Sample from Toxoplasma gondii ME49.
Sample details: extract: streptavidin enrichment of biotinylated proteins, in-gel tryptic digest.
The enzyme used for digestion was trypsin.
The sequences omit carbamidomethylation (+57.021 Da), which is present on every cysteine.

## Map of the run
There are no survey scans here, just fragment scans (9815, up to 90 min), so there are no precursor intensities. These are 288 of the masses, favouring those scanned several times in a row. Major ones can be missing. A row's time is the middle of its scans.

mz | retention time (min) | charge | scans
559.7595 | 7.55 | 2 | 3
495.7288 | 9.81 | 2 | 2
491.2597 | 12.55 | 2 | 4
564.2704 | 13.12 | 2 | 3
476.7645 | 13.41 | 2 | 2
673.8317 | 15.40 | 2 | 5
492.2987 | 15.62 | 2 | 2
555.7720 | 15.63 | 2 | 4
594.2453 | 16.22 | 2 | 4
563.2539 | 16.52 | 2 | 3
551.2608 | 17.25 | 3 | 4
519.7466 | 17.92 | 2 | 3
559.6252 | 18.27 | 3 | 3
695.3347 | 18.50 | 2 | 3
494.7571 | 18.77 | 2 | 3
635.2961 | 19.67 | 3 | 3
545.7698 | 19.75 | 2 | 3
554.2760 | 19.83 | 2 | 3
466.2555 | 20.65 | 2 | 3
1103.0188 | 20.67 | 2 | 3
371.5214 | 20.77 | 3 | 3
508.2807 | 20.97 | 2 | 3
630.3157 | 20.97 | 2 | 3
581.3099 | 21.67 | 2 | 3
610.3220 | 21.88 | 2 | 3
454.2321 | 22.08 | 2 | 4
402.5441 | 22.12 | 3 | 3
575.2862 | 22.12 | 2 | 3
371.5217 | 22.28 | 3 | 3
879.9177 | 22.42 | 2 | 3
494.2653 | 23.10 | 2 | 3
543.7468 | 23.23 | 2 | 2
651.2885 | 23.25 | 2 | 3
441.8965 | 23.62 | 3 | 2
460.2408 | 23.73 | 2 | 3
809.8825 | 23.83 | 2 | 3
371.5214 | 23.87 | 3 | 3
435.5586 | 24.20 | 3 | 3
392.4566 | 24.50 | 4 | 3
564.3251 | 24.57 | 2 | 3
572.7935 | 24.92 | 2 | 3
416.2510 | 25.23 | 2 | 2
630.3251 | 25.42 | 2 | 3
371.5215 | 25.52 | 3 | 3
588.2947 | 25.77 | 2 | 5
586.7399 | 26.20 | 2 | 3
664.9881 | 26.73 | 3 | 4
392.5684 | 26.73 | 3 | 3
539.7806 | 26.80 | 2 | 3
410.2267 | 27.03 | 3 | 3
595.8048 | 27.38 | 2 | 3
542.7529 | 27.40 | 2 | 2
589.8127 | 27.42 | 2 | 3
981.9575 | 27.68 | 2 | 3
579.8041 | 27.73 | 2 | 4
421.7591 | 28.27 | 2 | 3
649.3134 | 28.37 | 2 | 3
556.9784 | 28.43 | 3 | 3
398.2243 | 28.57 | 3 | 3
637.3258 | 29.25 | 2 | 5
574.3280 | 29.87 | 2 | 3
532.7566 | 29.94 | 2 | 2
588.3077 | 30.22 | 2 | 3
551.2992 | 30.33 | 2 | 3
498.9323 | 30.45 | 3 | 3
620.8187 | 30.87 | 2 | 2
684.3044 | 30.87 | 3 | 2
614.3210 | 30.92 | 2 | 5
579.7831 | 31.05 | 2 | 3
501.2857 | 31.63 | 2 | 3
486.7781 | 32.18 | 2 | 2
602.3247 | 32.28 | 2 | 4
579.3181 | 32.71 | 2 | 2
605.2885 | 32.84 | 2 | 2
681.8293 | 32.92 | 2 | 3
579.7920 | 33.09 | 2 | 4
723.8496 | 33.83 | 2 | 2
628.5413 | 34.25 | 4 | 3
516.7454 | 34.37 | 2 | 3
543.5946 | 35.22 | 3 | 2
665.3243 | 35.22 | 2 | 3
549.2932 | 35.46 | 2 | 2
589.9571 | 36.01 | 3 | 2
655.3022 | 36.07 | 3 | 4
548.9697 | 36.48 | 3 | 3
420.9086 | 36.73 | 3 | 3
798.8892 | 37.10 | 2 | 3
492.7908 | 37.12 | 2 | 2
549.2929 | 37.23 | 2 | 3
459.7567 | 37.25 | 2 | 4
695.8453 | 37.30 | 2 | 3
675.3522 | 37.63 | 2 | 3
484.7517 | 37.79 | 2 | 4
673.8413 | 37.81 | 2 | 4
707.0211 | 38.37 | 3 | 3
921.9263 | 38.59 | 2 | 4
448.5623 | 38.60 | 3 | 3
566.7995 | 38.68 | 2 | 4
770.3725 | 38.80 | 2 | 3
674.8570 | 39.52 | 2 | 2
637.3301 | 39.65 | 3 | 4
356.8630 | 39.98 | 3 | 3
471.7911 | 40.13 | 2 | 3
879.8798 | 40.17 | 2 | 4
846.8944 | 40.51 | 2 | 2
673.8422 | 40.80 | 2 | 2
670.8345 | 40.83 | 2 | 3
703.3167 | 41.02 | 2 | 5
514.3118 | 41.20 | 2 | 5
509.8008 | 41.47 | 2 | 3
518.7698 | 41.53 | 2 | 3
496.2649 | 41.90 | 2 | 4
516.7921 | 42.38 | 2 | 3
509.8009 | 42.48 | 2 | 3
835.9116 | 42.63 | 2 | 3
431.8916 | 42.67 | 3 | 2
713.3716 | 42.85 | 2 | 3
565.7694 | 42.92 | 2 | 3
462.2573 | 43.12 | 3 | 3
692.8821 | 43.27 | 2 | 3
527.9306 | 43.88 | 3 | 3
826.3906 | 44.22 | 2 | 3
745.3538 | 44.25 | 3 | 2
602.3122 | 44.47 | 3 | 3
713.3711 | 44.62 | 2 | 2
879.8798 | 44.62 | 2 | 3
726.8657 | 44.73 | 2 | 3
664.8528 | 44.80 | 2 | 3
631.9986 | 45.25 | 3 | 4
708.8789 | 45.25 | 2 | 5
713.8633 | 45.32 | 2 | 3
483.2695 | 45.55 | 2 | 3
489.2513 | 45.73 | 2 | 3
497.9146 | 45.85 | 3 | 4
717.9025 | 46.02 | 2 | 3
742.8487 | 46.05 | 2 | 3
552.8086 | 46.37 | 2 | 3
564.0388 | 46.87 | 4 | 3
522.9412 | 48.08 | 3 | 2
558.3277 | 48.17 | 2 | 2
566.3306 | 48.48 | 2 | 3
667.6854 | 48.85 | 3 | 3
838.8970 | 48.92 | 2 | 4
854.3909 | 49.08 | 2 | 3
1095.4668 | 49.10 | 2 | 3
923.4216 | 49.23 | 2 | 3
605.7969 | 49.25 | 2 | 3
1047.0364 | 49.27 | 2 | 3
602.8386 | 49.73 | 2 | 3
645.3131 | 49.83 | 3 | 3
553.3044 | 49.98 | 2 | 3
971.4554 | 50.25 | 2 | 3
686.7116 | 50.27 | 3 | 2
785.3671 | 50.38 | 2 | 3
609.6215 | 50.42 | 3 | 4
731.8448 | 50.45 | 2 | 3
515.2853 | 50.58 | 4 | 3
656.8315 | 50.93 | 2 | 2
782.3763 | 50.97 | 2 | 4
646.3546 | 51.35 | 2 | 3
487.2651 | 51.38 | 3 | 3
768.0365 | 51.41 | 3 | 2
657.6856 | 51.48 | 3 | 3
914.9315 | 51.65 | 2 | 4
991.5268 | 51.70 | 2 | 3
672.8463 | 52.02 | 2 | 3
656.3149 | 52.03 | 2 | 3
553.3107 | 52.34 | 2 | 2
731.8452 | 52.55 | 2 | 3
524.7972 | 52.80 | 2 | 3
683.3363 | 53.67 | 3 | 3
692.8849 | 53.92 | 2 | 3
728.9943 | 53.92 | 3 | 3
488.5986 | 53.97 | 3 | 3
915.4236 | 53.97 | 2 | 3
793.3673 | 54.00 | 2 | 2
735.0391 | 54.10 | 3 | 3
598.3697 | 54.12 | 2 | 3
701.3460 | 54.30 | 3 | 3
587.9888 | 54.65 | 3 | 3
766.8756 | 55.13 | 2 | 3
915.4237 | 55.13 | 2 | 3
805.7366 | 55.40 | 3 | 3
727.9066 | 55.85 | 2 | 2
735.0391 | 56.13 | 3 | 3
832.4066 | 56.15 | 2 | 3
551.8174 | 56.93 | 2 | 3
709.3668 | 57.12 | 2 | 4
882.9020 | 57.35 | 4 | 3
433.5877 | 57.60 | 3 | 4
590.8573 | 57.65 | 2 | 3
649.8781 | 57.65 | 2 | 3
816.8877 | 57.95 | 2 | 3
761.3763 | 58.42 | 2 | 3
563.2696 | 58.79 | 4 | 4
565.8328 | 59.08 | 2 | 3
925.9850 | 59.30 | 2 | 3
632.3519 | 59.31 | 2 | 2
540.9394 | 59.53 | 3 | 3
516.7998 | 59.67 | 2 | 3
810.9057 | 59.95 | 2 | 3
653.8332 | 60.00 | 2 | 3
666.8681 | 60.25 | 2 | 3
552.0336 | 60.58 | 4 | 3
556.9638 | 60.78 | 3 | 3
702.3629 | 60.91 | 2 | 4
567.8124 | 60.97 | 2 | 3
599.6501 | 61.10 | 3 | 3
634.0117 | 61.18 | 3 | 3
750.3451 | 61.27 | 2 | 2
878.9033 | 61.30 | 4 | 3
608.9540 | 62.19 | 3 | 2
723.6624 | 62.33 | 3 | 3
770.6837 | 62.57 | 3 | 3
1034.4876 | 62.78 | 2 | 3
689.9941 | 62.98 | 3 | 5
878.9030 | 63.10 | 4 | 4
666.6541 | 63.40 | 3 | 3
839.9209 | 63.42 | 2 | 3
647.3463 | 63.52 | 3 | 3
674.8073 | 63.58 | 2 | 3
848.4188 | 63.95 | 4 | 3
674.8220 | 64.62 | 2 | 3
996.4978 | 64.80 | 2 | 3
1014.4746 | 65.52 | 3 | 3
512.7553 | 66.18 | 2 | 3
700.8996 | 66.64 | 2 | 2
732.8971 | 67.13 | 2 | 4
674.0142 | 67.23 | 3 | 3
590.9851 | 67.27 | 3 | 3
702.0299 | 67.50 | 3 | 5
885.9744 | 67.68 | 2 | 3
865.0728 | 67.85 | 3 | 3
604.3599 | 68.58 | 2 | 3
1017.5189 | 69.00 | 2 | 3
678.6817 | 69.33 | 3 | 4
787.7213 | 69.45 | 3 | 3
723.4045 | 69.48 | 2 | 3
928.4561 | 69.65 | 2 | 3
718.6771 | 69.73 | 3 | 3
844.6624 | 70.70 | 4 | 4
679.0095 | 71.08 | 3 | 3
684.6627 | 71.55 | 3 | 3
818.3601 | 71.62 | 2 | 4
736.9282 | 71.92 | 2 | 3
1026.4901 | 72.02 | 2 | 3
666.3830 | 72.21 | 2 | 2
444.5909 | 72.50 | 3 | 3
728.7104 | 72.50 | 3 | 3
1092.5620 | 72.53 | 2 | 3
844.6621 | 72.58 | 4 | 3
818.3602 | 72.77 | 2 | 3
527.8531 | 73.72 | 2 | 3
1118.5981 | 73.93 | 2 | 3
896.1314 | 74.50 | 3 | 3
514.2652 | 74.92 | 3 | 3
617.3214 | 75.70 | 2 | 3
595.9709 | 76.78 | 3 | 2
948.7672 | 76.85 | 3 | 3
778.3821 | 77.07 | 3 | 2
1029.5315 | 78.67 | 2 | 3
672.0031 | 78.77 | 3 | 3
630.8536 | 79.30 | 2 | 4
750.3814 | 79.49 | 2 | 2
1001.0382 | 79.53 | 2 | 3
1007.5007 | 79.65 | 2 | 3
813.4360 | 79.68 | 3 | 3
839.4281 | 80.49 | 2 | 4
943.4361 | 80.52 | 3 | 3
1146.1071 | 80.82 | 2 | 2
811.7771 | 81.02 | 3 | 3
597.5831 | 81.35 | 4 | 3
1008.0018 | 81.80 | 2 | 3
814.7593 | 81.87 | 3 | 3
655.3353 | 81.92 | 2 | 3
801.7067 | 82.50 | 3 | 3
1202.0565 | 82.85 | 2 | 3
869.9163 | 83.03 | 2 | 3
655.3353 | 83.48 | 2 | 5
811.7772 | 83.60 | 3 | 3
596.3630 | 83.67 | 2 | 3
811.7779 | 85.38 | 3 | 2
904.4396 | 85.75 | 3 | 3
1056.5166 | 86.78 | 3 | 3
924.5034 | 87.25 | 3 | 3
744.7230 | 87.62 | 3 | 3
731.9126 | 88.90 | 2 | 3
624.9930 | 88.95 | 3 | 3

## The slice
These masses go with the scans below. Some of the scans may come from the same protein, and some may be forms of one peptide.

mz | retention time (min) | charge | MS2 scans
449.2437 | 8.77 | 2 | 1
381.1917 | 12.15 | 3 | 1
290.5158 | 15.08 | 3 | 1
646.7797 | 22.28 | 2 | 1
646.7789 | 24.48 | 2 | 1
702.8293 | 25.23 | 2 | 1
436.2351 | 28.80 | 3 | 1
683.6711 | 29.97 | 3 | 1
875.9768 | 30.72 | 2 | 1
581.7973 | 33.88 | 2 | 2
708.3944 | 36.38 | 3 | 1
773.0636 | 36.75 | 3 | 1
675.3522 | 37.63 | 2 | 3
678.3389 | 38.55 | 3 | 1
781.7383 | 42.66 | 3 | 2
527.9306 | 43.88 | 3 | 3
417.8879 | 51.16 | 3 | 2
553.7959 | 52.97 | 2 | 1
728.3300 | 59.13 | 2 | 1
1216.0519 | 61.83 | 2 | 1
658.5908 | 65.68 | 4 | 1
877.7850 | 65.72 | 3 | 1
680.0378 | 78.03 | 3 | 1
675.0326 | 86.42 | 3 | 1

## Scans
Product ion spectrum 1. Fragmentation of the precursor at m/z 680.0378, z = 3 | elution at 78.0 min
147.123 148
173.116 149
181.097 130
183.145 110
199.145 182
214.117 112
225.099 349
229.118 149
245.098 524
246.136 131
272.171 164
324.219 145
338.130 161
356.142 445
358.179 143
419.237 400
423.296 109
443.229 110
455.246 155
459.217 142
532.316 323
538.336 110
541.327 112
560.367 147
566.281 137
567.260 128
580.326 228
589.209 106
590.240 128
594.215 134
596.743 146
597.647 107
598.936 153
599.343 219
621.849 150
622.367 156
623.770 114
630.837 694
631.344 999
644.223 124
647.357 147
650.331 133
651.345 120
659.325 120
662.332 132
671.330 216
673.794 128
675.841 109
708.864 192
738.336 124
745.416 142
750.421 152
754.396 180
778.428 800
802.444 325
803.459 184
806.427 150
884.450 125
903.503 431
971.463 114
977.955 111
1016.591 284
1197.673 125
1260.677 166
Identified fragments: 272.171 -> y2; 419.237 -> y3; 532.316 -> y4; 802.444 -> y7; 903.503 -> y8; 1016.591 -> y9; 1260.677 -> y11; 630.837 -> y11 2+; 225.099 -> b2; 356.142 -> b3; 566.281 -> b5; 778.428 -> b7; 338.130 -> b3-H2O; 358.179 -> internal PM(ox)L; 423.296 -> internal PLLV; 631.344 -> y11 2+ 13C
Top hit: SHMPLLVPM(ox)LTGNVLFPR
Confidence in the match: secure
Protein: Peptidase M16, alpha subunit, putative (TGME49_202680, S8GED8)

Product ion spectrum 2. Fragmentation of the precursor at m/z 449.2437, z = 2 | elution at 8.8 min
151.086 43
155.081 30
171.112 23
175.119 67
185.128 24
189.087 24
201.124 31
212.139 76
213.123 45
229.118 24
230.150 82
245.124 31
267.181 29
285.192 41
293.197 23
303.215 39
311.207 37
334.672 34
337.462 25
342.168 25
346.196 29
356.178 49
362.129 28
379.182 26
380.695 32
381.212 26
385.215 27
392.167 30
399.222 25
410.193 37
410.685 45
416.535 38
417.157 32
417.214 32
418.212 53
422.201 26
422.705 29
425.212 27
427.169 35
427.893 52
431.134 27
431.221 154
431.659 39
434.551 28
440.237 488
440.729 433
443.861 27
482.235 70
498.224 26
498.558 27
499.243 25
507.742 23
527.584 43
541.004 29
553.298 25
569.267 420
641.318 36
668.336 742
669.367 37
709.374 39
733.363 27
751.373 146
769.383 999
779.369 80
Identified fragments: 175.119 -> y1; 425.212 -> y3; 482.235 -> y4; 569.267 -> y5; 668.336 -> y6; 334.672 -> y6 2+; 769.383 -> y7; 230.150 -> b2; 245.124 -> y2-NH3; 751.373 -> y7-H2O; 212.139 -> b2-H2O; 213.123 -> b2-NH3; 311.207 -> b3-H2O; 399.222 -> b4-NH3; 440.237 -> precursor-H2O 2+; 440.729 -> precursor-NH3 2+; 201.124 -> internal TV
Top hit: KTVSGYSR
Confidence in the match: secure
Protein: Ribosomal protein RPL8 (RPL8, A0A125YV57)

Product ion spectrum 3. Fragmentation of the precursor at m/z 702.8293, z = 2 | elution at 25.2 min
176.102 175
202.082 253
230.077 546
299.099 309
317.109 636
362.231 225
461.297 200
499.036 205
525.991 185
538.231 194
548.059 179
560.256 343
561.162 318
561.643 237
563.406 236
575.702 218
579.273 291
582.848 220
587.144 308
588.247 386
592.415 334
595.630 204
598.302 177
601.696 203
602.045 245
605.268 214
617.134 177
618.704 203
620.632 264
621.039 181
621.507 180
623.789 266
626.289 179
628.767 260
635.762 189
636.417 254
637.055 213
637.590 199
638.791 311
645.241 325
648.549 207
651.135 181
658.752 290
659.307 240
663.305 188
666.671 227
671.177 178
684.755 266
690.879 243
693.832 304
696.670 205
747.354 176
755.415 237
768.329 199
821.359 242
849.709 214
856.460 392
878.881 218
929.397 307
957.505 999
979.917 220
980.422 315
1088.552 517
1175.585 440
Identified fragments: 755.415 -> y6; 856.460 -> y7; 957.505 -> y8; 1088.552 -> y9; 1175.585 -> y10; 230.077 -> b2; 317.109 -> b3; 299.099 -> b3-H2O; 202.082 -> a2; 693.832 -> precursor-H2O 2+
Top hit: DNSMTTYMVSKK
Confidence in the match: probable
Protein: Heat shock protein HSP90 (HSP90, A0A125YVB7)

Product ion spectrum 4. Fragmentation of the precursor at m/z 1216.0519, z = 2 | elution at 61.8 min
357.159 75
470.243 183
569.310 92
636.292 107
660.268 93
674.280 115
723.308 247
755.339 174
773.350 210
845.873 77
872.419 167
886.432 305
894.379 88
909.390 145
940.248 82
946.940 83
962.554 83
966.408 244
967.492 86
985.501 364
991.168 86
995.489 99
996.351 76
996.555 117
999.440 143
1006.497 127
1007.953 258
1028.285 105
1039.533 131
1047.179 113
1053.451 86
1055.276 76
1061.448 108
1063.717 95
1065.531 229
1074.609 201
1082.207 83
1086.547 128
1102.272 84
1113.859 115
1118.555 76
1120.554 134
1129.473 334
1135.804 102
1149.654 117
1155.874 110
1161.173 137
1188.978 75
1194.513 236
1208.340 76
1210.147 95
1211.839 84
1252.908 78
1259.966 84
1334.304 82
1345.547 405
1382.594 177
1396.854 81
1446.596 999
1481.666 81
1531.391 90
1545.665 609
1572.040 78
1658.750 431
Identified fragments: 723.308 -> y6; 909.390 -> y7; 966.408 -> y8; 1129.473 -> y9; 1345.547 -> y11; 1446.596 -> y12; 1545.665 -> y13; 1658.750 -> y14; 1007.953 -> y17 2+; 674.280 -> b6; 773.350 -> b7; 886.432 -> b8; 985.501 -> b9; 1086.547 -> b10; 1194.513 -> y10-CH4SO; 1382.594 -> y12-CH4SO; 1481.666 -> y13-CH4SO; 999.440 -> y17-NH3 2+; 755.339 -> b7-H2O; 967.492 -> b9-H2O; 357.159 -> internal PCV; 470.243 -> internal PCVL; 569.310 -> internal PCVLV
Top hit: ITDSPCVLVTSEYGWSANM(ox)ER
Confidence in the match: secure
Protein: Heat shock protein HSP90 (HSP90, A0A125YVB7)

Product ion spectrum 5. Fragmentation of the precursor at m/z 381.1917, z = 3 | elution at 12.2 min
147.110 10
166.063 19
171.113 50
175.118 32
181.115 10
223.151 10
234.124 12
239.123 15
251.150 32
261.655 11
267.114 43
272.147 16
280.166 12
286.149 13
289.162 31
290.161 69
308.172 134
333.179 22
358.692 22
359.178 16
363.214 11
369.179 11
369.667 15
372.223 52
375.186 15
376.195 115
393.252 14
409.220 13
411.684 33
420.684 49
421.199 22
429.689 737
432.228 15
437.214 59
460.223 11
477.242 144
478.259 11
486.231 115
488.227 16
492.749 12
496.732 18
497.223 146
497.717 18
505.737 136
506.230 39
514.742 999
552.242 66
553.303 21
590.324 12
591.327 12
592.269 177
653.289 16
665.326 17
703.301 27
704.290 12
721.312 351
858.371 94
Identified fragments: 175.118 -> y1; 289.162 -> y2; 376.195 -> y3; 477.242 -> y4; 239.123 -> y4 2+; 592.269 -> y5; 721.312 -> y6; 858.371 -> y7; 429.689 -> y7 2+; 486.231 -> y8 2+; 514.742 -> y9 2+; 171.113 -> b2; 665.326 -> b6; 703.301 -> y6-H2O; 704.290 -> y6-NH3; 420.684 -> y7-H2O 2+; 505.737 -> y9-H2O 2+; 506.230 -> y9-NH3 2+; 375.186 -> precursor-H2O 3+; 251.150 -> internal IH; 308.172 -> internal GIH; 437.214 -> internal GIHE
Top hit: LGIHEDTSNR
Confidence in the match: secure
Protein: Heat shock protein HSP90 (HSP90, A0A125YVB7)

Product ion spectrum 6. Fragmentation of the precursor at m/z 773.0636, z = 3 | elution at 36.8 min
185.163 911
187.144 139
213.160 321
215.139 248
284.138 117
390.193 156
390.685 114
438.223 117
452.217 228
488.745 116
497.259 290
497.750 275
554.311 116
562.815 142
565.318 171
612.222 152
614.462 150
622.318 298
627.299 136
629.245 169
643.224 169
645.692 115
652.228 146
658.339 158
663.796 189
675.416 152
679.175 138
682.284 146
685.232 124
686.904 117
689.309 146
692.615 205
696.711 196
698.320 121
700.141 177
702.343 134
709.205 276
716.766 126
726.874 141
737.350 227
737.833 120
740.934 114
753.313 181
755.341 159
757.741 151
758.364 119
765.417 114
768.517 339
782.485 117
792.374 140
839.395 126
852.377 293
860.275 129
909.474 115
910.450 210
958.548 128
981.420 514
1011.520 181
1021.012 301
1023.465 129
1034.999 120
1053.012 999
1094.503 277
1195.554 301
Identified fragments: 452.217 -> y4; 622.318 -> y6; 737.350 -> y7; 852.377 -> y8; 981.420 -> y9; 1094.503 -> y10; 1195.554 -> y11; 1053.012 -> y19 2+; 702.343 -> y19 3+; 213.160 -> b2; 1021.012 -> y19-CH4SO 2+; 185.163 -> a2
Top hit: IVPNKQNNTLTIEDDGIGM(ox)TK
Confidence in the match: probable
Protein: Heat shock protein HSP90 (HSP90, A0A125YVB7)

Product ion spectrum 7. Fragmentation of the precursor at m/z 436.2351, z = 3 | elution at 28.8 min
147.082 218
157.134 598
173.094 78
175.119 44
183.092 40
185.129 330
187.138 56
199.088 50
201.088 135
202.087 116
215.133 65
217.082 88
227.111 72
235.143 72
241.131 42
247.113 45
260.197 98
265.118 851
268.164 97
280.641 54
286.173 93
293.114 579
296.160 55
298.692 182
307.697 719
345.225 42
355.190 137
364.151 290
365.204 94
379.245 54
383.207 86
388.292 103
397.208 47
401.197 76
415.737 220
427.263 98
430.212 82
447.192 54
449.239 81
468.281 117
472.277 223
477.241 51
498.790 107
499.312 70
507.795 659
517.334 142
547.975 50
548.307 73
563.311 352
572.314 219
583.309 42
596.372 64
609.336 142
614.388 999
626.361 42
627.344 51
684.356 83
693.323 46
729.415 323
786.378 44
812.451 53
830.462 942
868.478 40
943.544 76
Identified fragments: 260.197 -> y2; 388.292 -> y3; 517.334 -> y4; 614.388 -> y5; 307.697 -> y5 2+; 729.415 -> y6; 830.462 -> y7; 415.737 -> y7 2+; 943.544 -> y8; 472.277 -> y8 2+; 507.795 -> y9 2+; 572.314 -> y10 2+; 293.114 -> b2; 364.151 -> b3; 596.372 -> y5-H2O; 298.692 -> y5-H2O 2+; 812.451 -> y7-H2O; 498.790 -> y9-H2O 2+; 563.311 -> y10-H2O 2+; 265.118 -> a2; 157.134 -> internal AI-CO; 173.094 -> internal EA-CO; 185.129 -> internal AI; 201.088 -> internal EA; 217.082 -> internal TD; 468.281 -> internal PEKL
Top hit: YEAITDPEKLK
Confidence in the match: secure
Protein: Heat shock protein HSP90 (HSP90, A0A125YVB7)

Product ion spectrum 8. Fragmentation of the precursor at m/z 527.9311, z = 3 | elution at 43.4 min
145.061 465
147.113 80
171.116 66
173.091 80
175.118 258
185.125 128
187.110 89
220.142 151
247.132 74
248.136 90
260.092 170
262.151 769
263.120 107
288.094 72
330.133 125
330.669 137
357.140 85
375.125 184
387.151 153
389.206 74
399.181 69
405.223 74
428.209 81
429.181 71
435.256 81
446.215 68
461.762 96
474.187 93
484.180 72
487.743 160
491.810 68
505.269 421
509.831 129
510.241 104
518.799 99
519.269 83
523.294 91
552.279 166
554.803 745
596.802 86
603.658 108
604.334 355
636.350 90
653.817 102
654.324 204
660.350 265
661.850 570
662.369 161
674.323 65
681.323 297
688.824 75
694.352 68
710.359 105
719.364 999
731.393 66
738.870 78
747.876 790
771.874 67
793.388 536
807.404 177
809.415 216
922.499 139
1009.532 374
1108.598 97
Identified fragments: 175.118 -> y1; 552.279 -> y4; 681.323 -> y5; 809.415 -> y6; 922.499 -> y7; 1009.532 -> y8; 505.269 -> y8 2+; 1108.598 -> y9; 554.803 -> y9 2+; 604.334 -> y10 2+; 661.850 -> y11 2+; 719.364 -> y12 2+; 747.876 -> y13 2+; 145.061 -> b2; 260.092 -> b3; 474.187 -> b5; 710.359 -> y12-H2O 2+; 738.870 -> y13-H2O 2+; 330.133 -> internal DDV; 387.151 -> internal GDDV
Top hit: SGDDVVSLKEYVDR
Confidence in the match: secure
Protein: Heat shock protein HSP90 (HSP90, A0A125YVB7)

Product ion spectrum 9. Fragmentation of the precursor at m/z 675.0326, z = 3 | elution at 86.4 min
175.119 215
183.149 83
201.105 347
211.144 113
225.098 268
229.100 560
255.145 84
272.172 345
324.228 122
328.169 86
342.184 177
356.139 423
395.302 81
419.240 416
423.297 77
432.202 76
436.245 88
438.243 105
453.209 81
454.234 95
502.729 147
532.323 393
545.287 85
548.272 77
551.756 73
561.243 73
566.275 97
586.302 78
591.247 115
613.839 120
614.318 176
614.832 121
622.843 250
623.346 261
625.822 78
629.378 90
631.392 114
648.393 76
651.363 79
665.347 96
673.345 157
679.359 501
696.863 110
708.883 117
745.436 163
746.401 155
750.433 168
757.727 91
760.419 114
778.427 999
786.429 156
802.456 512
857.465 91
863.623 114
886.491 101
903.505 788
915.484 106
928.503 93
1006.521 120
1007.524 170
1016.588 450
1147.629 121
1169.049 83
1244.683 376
Identified fragments: 175.119 -> y1; 272.172 -> y2; 419.240 -> y3; 532.323 -> y4; 631.392 -> y5; 745.436 -> y6; 802.456 -> y7; 903.505 -> y8; 1016.588 -> y9; 1147.629 -> y10; 1244.683 -> y11; 622.843 -> y11 2+; 225.098 -> b2; 356.139 -> b3; 566.275 -> b5; 679.359 -> b6; 778.427 -> b7; 438.243 -> b8 2+; 1006.521 -> b9; 255.145 -> y2-NH3; 613.839 -> y11-H2O 2+; 760.419 -> b7-H2O; 857.465 -> b8-H2O; 651.363 -> a6; 750.433 -> a7; 183.149 -> internal PL-CO; 201.105 -> internal MP-CO; 211.144 -> internal PL; 229.100 -> internal MP; 324.228 -> internal PLL; 328.169 -> internal VPM; 342.184 -> internal MPL; 423.297 -> internal PLLV; 623.346 -> y11 2+ 13C; 1007.524 -> b9 13C
Top hit: SHMPLLVPMLTGNVLFPR with an M+1 precursor
Confidence in the match: probable
Protein: Peptidase M16, alpha subunit, putative (TGME49_202680, S8GED8)

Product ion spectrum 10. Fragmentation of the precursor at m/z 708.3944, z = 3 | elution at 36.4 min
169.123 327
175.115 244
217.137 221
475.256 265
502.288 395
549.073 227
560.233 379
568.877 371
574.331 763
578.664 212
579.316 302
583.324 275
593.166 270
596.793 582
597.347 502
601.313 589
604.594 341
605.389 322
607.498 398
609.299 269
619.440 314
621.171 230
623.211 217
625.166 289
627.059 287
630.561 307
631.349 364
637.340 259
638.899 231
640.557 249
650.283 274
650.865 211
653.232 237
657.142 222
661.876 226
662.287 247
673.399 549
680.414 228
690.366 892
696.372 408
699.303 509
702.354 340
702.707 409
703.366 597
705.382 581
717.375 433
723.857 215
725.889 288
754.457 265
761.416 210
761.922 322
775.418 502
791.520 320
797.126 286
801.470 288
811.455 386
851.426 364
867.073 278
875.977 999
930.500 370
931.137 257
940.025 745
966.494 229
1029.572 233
Identified fragments: 574.331 -> y5; 673.399 -> y6; 930.500 -> y8; 1029.572 -> y9; 705.382 -> y12 2+; 761.922 -> y13 2+; 811.455 -> y14 2+; 875.977 -> y15 2+; 940.025 -> y16 2+; 725.889 -> b12 2+; 775.418 -> b13 2+; 696.372 -> y12-H2O 2+; 583.324 -> b5-H2O; 717.375 -> b12-NH3 2+; 217.137 -> a2
Top hit: LMKEVLHDKVEQVVVSNR
Confidence in the match: secure
Protein: Heat shock protein HSP90 (HSP90, A0A125YVB7)

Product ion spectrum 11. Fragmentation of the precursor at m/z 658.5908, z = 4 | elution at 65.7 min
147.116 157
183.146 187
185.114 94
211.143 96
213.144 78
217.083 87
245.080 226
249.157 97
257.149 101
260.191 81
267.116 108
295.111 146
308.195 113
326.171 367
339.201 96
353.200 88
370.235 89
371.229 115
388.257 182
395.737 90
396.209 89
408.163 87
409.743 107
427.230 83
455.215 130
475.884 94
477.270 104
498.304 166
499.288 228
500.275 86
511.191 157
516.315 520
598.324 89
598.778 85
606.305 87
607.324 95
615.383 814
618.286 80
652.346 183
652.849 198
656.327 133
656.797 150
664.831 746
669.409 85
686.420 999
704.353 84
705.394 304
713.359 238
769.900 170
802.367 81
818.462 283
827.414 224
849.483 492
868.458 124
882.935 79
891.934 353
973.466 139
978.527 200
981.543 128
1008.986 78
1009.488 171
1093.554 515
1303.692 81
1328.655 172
Identified fragments: 388.257 -> y3; 516.315 -> y4; 615.383 -> y5; 308.195 -> y5 2+; 686.420 -> y6; 849.483 -> y7; 978.527 -> y8; 1093.554 -> y9; 1303.692 -> y11; 652.346 -> y11 2+; 705.394 -> b6; 353.200 -> b6 2+; 409.743 -> b7 2+; 981.543 -> b8; 607.324 -> b10 2+; 1328.655 -> b11; 664.831 -> b11 2+; 713.359 -> b12 2+; 769.900 -> b13 2+; 827.414 -> b14 2+; 891.934 -> b15 2+; 973.466 -> b16 2+; 1008.986 -> b17 2+; 371.229 -> y3-NH3; 498.304 -> y4-H2O; 499.288 -> y4-NH3; 704.353 -> b12-H2O 2+; 882.935 -> b15-H2O 2+; 211.143 -> internal PI; 217.083 -> internal TD; 267.116 -> internal YM-CO; 295.111 -> internal YM; 326.171 -> internal DPI; 427.230 -> internal AVQQ; 455.215 -> internal PIDE; 652.849 -> y11 2+ 13C; 1009.488 -> b17 2+ 13C
Top hit: KKGYEVIYMTDPIDEYAVQQLK
Confidence in the match: secure
Protein: Heat shock protein HSP90 (HSP90, A0A125YVB7)

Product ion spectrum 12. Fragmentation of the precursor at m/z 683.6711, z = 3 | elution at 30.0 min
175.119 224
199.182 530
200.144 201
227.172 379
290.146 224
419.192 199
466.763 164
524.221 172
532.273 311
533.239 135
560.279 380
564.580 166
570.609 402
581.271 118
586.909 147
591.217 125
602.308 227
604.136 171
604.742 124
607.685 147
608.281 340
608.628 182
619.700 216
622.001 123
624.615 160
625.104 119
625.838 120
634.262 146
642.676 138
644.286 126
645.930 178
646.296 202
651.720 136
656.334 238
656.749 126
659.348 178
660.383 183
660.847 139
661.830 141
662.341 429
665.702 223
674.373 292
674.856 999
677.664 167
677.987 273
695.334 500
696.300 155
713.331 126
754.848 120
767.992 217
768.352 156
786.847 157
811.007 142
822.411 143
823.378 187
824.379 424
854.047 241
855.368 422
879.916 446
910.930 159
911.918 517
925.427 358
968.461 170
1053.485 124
Identified fragments: 175.119 -> y1; 290.146 -> y2; 419.192 -> y3; 532.273 -> y4; 695.334 -> y5; 824.379 -> y6; 925.427 -> y7; 1053.485 -> y8; 713.331 -> y11 2+; 786.847 -> y12 2+; 855.368 -> y13 2+; 911.918 -> y14 2+; 608.281 -> y14 3+; 968.461 -> y15 2+; 754.848 -> y12-CH4SO 2+; 823.378 -> y13-CH4SO 2+; 879.916 -> y14-CH4SO 2+; 199.182 -> a2; 662.341 -> precursor-CH4SO 3+; 677.664 -> precursor-H2O 3+
Top hit: IILHM(ox)KEDQTEYLEDR
Confidence in the match: secure
Protein: Heat shock protein HSP90 (HSP90, A0A125YVB7)

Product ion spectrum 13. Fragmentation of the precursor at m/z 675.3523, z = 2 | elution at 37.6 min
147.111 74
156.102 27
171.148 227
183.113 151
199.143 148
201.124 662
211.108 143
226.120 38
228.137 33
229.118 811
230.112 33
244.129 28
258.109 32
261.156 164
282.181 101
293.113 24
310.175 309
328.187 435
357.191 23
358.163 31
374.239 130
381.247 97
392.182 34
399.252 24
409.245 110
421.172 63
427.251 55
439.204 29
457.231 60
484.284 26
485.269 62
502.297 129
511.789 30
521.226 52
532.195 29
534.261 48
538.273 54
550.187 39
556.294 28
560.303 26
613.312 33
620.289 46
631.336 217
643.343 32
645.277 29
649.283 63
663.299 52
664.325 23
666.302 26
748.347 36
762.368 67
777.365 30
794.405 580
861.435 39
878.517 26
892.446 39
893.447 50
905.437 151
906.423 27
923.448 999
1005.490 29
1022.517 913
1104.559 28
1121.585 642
Identified fragments: 147.111 -> y1; 261.156 -> y2; 374.239 -> y3; 502.297 -> y4; 631.336 -> y5; 794.405 -> y6; 923.448 -> y7; 1022.517 -> y8; 1121.585 -> y9; 229.118 -> b2; 328.187 -> b3; 427.251 -> b4; 556.294 -> b5; 244.129 -> y2-NH3; 484.284 -> y4-H2O; 485.269 -> y4-NH3; 777.365 -> y6-NH3; 905.437 -> y7-H2O; 906.423 -> y7-NH3; 1005.490 -> y8-NH3; 1104.559 -> y9-NH3; 211.108 -> b2-H2O; 310.175 -> b3-H2O; 409.245 -> b4-H2O; 201.124 -> a2; 171.148 -> internal VV-CO; 199.143 -> internal VV; 230.112 -> internal EQ-CO; 258.109 -> internal EQ; 293.113 -> internal EY; 392.182 -> internal VEY; 421.172 -> internal YEQ; 521.226 -> internal VEYE
Top hit: EVVVEYEQLNK
Confidence in the match: secure
Protein: Heat shock protein HSP90 (HSP90, A0A125YVB7)

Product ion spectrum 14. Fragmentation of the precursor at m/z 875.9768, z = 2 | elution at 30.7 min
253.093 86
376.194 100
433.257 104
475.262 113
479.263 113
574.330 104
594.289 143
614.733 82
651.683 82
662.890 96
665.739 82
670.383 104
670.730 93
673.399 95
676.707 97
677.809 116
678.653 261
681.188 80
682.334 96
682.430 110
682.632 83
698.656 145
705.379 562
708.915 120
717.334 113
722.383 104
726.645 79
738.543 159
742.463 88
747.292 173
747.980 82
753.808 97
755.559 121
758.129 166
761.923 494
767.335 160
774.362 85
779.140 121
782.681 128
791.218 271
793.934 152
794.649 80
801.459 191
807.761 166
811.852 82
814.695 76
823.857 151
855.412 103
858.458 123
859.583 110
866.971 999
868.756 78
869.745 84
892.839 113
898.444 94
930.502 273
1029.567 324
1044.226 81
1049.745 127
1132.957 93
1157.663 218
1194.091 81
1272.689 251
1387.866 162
Against scan 10, this peptide measures about 372.22 Da lighter. Shared peaks include scan 10's y5, y6, y8, y9, y12 2+ and y13 2+.
Identified fragments: 376.194 -> y3; 475.262 -> y4; 574.330 -> y5; 673.399 -> y6; 801.459 -> y7; 930.502 -> y8; 1029.567 -> y9; 1157.663 -> y10; 1272.689 -> y11; 705.379 -> y12 2+; 761.923 -> y13 2+; 479.263 -> b4; 594.289 -> b5; 722.383 -> b6; 866.971 -> precursor-H2O 2+; 253.093 -> internal HD
Top hit: EVLHDKVEQVVVSNR
Confidence in the match: secure
Protein: Heat shock protein HSP90 (HSP90, A0A125YVB7)

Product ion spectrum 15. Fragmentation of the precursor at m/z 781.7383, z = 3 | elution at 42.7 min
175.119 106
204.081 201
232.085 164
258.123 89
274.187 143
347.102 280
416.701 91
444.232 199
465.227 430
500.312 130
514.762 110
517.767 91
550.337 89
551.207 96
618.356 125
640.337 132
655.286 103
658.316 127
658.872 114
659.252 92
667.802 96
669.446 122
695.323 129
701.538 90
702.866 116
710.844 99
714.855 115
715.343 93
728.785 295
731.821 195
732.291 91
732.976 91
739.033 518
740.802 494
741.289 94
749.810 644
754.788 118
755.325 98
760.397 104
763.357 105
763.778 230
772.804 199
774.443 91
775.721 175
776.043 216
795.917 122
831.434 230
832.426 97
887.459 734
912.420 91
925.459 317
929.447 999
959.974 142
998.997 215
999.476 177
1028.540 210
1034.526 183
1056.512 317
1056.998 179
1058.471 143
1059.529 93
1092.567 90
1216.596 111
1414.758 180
Identified fragments: 175.119 -> y1; 274.187 -> y2; 416.701 -> y6 2+; 929.447 -> y7; 465.227 -> y7 2+; 514.762 -> y8 2+; 1216.596 -> y10; 1059.529 -> y19 2+; 1028.540 -> b10; 1414.758 -> b14; 258.123 -> y4-NH3 2+; 912.420 -> y7-NH3
Top hit: KPPTVVAYGDVSTVPHYEEVR
Confidence in the match: probable
Protein: Peptidase M16, alpha subunit, putative (TGME49_202680, S8GED8)

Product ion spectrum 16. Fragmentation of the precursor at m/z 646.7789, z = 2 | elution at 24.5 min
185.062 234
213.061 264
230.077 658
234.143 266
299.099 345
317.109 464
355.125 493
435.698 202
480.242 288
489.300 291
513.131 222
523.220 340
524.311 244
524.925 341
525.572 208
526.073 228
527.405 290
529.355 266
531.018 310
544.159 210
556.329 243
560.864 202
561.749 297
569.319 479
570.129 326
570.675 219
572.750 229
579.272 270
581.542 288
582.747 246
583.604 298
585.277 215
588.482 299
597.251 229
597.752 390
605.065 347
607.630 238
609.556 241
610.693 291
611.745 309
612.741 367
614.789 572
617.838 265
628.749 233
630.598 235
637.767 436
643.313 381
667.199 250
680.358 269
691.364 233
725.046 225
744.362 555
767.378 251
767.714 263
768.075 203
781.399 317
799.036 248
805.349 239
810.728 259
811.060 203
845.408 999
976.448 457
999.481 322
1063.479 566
Against scan 3, this peptide measures about 112.10 Da lighter. Recurring here: that scan's b2 and b3. Moved by the same mass: scan 3's y6 to 643.313 (y5 here), y7 to 744.362 (y6 here), y8 to 845.408 (y7 here), y9 to 976.448 (y8 here), y10 to 1063.479 (y9 here).
Identified fragments: 234.143 -> y2; 643.313 -> y5; 744.362 -> y6; 845.408 -> y7; 976.448 -> y8; 1063.479 -> y9; 230.077 -> b2; 317.109 -> b3; 680.358 -> y6-CH4SO; 999.481 -> y9-CH4SO; 299.099 -> b3-H2O; 637.767 -> precursor-H2O 2+
Top hit: DNSMTTYM(ox)VSK
Confidence in the match: secure
Protein: Heat shock protein HSP90 (HSP90, A0A125YVB7)

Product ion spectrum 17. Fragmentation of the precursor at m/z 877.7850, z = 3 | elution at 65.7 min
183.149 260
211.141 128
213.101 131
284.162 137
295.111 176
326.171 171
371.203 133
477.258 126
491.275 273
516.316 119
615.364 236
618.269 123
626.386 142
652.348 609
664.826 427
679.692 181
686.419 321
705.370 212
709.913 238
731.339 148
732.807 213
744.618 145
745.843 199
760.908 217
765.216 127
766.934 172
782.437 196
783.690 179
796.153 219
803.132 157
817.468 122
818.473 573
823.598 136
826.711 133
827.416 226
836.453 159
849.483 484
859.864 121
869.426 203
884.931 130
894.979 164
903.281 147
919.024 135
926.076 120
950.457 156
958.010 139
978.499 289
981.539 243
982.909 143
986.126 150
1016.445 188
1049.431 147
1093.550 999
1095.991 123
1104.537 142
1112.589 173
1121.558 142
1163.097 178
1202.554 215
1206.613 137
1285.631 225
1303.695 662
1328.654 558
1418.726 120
Same neutral mass as scan 11, in a different charge state and at about the same time. Recurring here: scan 11's b11 2+, b14 2+, y4, y6, y7, y9, y11 and y11 2+.
Identified fragments: 516.316 -> y4; 686.419 -> y6; 849.483 -> y7; 1093.550 -> y9; 1206.613 -> y10; 1303.695 -> y11; 652.348 -> y11 2+; 1418.726 -> y12; 818.473 -> b7; 981.539 -> b8; 491.275 -> b8 2+; 1112.589 -> b9; 1328.654 -> b11; 664.826 -> b11 2+; 827.416 -> b14 2+; 760.908 -> b13-H2O 2+; 295.111 -> internal YM; 326.171 -> internal DPI
Top hit: KKGYEVIYMTDPIDEYAVQQLK
Confidence in the match: secure
Protein: Heat shock protein HSP90 (HSP90, A0A125YVB7)

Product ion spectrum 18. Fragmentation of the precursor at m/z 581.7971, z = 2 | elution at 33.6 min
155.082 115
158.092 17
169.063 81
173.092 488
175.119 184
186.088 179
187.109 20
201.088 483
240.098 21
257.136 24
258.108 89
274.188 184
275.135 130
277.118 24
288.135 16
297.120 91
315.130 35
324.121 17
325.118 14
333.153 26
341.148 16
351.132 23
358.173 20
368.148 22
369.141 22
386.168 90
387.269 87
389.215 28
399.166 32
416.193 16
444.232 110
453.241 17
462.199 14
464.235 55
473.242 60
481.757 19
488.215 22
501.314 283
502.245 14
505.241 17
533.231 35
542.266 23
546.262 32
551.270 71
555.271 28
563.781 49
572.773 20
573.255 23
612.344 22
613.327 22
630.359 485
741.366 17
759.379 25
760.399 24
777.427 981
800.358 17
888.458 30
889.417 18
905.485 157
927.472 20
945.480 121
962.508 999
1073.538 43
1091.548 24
Identified fragments: 175.119 -> y1; 274.188 -> y2; 387.269 -> y3; 501.314 -> y4; 630.359 -> y5; 777.427 -> y6; 389.215 -> y6 2+; 905.485 -> y7; 453.241 -> y7 2+; 962.508 -> y8; 481.757 -> y8 2+; 1091.548 -> y9; 201.088 -> b2; 258.108 -> b3; 386.168 -> b4; 533.231 -> b5; 158.092 -> y1-NH3; 612.344 -> y5-H2O; 613.327 -> y5-NH3; 760.399 -> y6-NH3; 888.458 -> y7-NH3; 945.480 -> y8-NH3; 473.242 -> y8-NH3 2+; 1073.538 -> y9-H2O; 240.098 -> b3-H2O; 369.141 -> b4-NH3; 173.092 -> a2; 358.173 -> a4; 505.241 -> a5; 186.088 -> internal GQ; 277.118 -> internal FE; 297.120 -> internal EGQ-H2O; 315.130 -> internal EGQ; 333.153 -> internal GQF; 462.199 -> internal EGQF
Top hit: AEGQFENIVR
Confidence in the match: secure
Protein: Heat shock protein HSP90 (HSP90, A0A125YVB7)

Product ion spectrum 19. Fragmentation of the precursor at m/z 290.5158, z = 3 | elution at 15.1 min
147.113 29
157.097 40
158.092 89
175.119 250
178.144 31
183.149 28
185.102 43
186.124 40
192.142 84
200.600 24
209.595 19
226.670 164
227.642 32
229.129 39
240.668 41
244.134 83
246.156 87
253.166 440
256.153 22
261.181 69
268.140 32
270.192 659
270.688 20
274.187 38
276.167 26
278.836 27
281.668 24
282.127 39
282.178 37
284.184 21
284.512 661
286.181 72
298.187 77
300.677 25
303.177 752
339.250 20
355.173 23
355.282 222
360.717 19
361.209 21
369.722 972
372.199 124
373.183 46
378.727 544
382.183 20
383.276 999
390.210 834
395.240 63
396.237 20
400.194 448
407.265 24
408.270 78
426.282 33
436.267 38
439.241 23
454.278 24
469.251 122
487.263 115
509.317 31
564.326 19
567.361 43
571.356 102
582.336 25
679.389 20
Identified fragments: 175.119 -> y1; 246.156 -> y2; 303.177 -> y3; 390.210 -> y4; 487.263 -> y5; 244.134 -> y5 2+; 300.677 -> y6 2+; 378.727 -> y7 2+; 270.192 -> b2; 383.276 -> b3; 192.142 -> b3 2+; 240.668 -> b4 2+; 567.361 -> b5; 284.184 -> b5 2+; 158.092 -> y1-NH3; 229.129 -> y2-NH3; 372.199 -> y4-H2O; 373.183 -> y4-NH3; 469.251 -> y5-H2O; 582.336 -> y6-H2O; 369.722 -> y7-H2O 2+; 253.166 -> b2-NH3; 355.282 -> a3; 284.512 -> precursor-H2O 3+; 454.278 -> internal RLPS
Top hit: IRLPSGAR
Confidence in the match: secure
Protein: Ribosomal protein RPL8 (RPL8, A0A125YV57)

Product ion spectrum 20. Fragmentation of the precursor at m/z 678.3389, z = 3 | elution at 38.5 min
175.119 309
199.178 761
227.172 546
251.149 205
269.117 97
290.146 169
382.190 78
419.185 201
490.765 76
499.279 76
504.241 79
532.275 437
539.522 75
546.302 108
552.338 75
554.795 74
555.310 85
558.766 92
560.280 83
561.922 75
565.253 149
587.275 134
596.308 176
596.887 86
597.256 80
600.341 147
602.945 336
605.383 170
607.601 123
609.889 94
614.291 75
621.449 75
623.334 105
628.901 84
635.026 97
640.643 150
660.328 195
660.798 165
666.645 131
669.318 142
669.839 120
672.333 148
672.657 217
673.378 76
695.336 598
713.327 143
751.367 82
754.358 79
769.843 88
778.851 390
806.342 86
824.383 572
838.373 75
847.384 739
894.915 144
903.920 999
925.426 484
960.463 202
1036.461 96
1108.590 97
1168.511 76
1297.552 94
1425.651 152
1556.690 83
Against scan 12, this peptide measures about 16.00 Da lighter. The peaks in common include scan 12's y1, y2, y3, y4, y5, y6, y7 and y11 2+. Shifted by that mass, divided by the ion's charge: that scan's y12 2+ to 778.851, y13 2+ to 847.384, y14 2+ to 903.920, y14 3+ to 602.945, y15 2+ to 960.463.
Identified fragments: 175.119 -> y1; 290.146 -> y2; 419.185 -> y3; 532.275 -> y4; 695.336 -> y5; 824.383 -> y6; 925.426 -> y7; 1168.511 -> y9; 1297.552 -> y10; 1425.651 -> y11; 713.327 -> y11 2+; 1556.690 -> y12; 778.851 -> y12 2+; 847.384 -> y13 2+; 565.253 -> y13 3+; 903.920 -> y14 2+; 602.945 -> y14 3+; 960.463 -> y15 2+; 640.643 -> y15 3+; 227.172 -> b2; 490.765 -> b8 2+; 1108.590 -> b9; 554.795 -> b9 2+; 669.839 -> b11 2+; 751.367 -> b12 2+; 1036.461 -> y8-NH3; 769.843 -> y12-H2O 2+; 838.373 -> y13-H2O 2+; 894.915 -> y14-H2O 2+; 596.308 -> b10-H2O 2+; 199.178 -> a2; 672.333 -> precursor-H2O 3+; 672.657 -> precursor-NH3 3+; 251.149 -> internal LH; 382.190 -> internal LHM
Top hit: IILHMKEDQTEYLEDR
Confidence in the match: secure
Protein: Heat shock protein HSP90 (HSP90, A0A125YVB7)

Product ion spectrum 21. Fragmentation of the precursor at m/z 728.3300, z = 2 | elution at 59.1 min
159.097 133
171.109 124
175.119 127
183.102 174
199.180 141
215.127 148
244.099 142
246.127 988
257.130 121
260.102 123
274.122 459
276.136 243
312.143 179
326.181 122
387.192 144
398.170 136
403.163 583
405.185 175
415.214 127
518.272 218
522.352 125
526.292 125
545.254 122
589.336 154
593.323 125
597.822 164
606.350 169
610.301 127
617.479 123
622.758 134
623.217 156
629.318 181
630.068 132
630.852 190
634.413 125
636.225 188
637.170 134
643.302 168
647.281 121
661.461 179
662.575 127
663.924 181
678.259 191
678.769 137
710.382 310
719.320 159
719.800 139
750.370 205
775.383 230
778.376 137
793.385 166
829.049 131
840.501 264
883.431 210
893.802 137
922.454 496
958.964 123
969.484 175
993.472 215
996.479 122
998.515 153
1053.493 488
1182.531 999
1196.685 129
Identified fragments: 775.383 -> y6; 922.454 -> y7; 1053.493 -> y8; 1182.531 -> y9; 274.122 -> b2; 403.163 -> b3; 387.192 -> y3-H2O; 629.318 -> y5-H2O; 246.127 -> a2; 719.320 -> precursor-H2O 2+
Top hit: CLEMFQELEEK
Confidence in the match: secure
Protein: Heat shock protein HSP90 (HSP90, A0A125YVB7)

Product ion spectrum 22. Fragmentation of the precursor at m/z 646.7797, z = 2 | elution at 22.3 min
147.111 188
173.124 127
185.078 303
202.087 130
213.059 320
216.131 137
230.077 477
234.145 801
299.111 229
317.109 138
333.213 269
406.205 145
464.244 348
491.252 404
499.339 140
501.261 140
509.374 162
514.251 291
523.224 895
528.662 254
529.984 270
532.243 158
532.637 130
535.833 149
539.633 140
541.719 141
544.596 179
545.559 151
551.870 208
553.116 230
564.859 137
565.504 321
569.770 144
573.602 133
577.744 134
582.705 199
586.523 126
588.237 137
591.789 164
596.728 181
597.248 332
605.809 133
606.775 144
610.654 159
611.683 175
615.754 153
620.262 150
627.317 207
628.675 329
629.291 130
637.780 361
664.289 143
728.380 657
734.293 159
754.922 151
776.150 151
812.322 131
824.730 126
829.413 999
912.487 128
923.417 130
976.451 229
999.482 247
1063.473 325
The same precursor as scan 16, but 2 min earlier. A modification may sit on another residue here, which would move the fragments between the two sites. Shared peaks include scan 16's b2, b3, y2, y8 and y9.
Identified fragments: 147.111 -> y1; 234.145 -> y2; 333.213 -> y3; 627.317 -> y5; 829.413 -> y7; 976.451 -> y8; 1063.473 -> y9; 532.243 -> y9 2+; 230.077 -> b2; 317.109 -> b3; 406.205 -> y7-H2O 2+; 999.482 -> y9-CH4SO
Top hit: DNSM(ox)TTYMVSK
Confidence in the match: secure
Protein: Heat shock protein HSP90 (HSP90, A0A125YVB7)

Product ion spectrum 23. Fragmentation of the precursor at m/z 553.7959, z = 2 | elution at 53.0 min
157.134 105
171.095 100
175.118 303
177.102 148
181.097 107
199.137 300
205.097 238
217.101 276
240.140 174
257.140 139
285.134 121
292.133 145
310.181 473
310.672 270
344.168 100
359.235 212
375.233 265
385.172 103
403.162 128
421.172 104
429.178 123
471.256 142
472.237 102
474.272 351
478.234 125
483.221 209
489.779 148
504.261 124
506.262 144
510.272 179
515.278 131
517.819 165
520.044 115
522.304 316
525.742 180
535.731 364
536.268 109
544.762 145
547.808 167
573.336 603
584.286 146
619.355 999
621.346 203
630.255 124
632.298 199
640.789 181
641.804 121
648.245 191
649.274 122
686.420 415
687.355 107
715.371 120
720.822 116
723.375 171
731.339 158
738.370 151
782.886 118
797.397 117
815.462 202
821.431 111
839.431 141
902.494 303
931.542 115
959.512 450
Identified fragments: 175.118 -> y1; 375.233 -> y3; 573.336 -> y5; 686.420 -> y6; 815.462 -> y7; 421.172 -> b3; 403.162 -> b3-H2O
Top hit: QYELPTISR
Confidence in the match: secure
Protein: Uncharacterized protein (TGME49_320030, A0A125YRH1)

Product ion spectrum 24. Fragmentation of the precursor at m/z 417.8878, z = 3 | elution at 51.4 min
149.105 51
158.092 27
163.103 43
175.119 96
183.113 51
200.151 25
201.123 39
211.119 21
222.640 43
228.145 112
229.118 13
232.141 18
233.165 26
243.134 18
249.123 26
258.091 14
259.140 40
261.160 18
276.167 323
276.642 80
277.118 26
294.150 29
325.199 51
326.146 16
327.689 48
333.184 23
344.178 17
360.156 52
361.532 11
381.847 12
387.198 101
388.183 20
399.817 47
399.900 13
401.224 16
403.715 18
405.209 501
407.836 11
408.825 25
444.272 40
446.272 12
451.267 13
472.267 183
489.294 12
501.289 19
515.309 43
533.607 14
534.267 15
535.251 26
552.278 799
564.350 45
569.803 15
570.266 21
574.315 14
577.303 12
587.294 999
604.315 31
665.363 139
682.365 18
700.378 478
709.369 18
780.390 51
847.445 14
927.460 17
Identified fragments: 175.119 -> y1; 276.167 -> y2; 405.209 -> y3; 552.278 -> y4; 276.642 -> y4 2+; 665.363 -> y5; 333.184 -> y5 2+; 780.390 -> y6; 927.460 -> y7; 228.145 -> b2; 325.199 -> b3; 163.103 -> b3 2+; 472.267 -> b4; 587.294 -> b5; 294.150 -> b5 2+; 700.378 -> b6; 847.445 -> b7; 158.092 -> y1-NH3; 259.140 -> y2-NH3; 387.198 -> y3-H2O; 388.183 -> y3-NH3; 534.267 -> y4-H2O; 535.251 -> y4-NH3; 211.119 -> b2-NH3; 570.266 -> b5-NH3; 682.365 -> b6-H2O; 200.151 -> a2; 444.272 -> a4; 201.123 -> internal DL-CO; 229.118 -> internal DL; 233.165 -> internal LF-CO; 249.123 -> internal FE-CO; 261.160 -> internal LF; 277.118 -> internal FE; 360.156 -> internal PFD
Top hit: RAPFDLFETR
Confidence in the match: secure
Protein: Heat shock protein HSP90 (HSP90, A0A125YVB7)

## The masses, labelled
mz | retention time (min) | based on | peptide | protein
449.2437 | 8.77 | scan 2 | KTVSGYSR | RPL8
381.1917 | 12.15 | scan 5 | LGIHEDTSNR | HSP90
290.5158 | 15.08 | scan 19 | IRLPSGAR | RPL8
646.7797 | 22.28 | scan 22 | DNSM(ox)TTYMVSK | HSP90
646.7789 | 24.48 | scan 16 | DNSMTTYM(ox)VSK | HSP90
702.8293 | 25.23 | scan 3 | DNSMTTYMVSKK | HSP90
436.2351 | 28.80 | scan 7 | YEAITDPEKLK | HSP90
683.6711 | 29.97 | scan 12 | IILHM(ox)KEDQTEYLEDR | HSP90
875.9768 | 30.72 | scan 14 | EVLHDKVEQVVVSNR | HSP90
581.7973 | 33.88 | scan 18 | AEGQFENIVR | HSP90
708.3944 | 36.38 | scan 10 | LMKEVLHDKVEQVVVSNR | HSP90
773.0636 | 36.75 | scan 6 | IVPNKQNNTLTIEDDGIGM(ox)TK | HSP90
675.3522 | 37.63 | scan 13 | EVVVEYEQLNK | HSP90
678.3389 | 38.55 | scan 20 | IILHMKEDQTEYLEDR | HSP90
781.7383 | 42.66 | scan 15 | KPPTVVAYGDVSTVPHYEEVR | Peptidase M16, alpha subunit, putative (S8GED8)
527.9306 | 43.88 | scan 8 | SGDDVVSLKEYVDR | HSP90
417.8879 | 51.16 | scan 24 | RAPFDLFETR | HSP90
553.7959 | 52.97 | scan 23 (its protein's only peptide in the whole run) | QYELPTISR | Uncharacterized protein (A0A125YRH1) (rests on one peptide)
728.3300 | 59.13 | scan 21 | CLEMFQELEEK | HSP90
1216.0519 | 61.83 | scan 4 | ITDSPCVLVTSEYGWSANM(ox)ER | HSP90
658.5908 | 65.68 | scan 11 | KKGYEVIYMTDPIDEYAVQQLK | HSP90
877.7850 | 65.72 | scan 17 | KKGYEVIYMTDPIDEYAVQQLK | HSP90
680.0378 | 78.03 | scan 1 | SHMPLLVPM(ox)LTGNVLFPR | Peptidase M16, alpha subunit, putative (S8GED8)
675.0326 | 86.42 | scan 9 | SHMPLLVPMLTGNVLFPR with an M+1 precursor | Peptidase M16, alpha subunit, putative (S8GED8)

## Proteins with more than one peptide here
- Scans 1, 9 and 15: 2 peptides of Peptidase M16, alpha subunit, putative (TGME49_202680, S8GED8). These scans cover residues 221-238 and 533-553 of its 563 residues.
- Scans 2 and 19: 2 peptides of Ribosomal protein RPL8 (RPL8, A0A125YV57). These scans cover residues 148-163 of its 260 residues.
- Scans 3, 4, 5, 6, 7, 8, 10, 11, 12, 13, 14, 16, 17, 18, 20, 21, 22 and 24: 15 peptides of Heat shock protein HSP90 (HSP90, A0A125YVB7). These scans cover residues 48-58, 67-87, 162-171, 175-190, 259-269, 323-332, 397-407, 424-433, 447-460, 490-511, 551-589 and 598-609 of its 708 residues.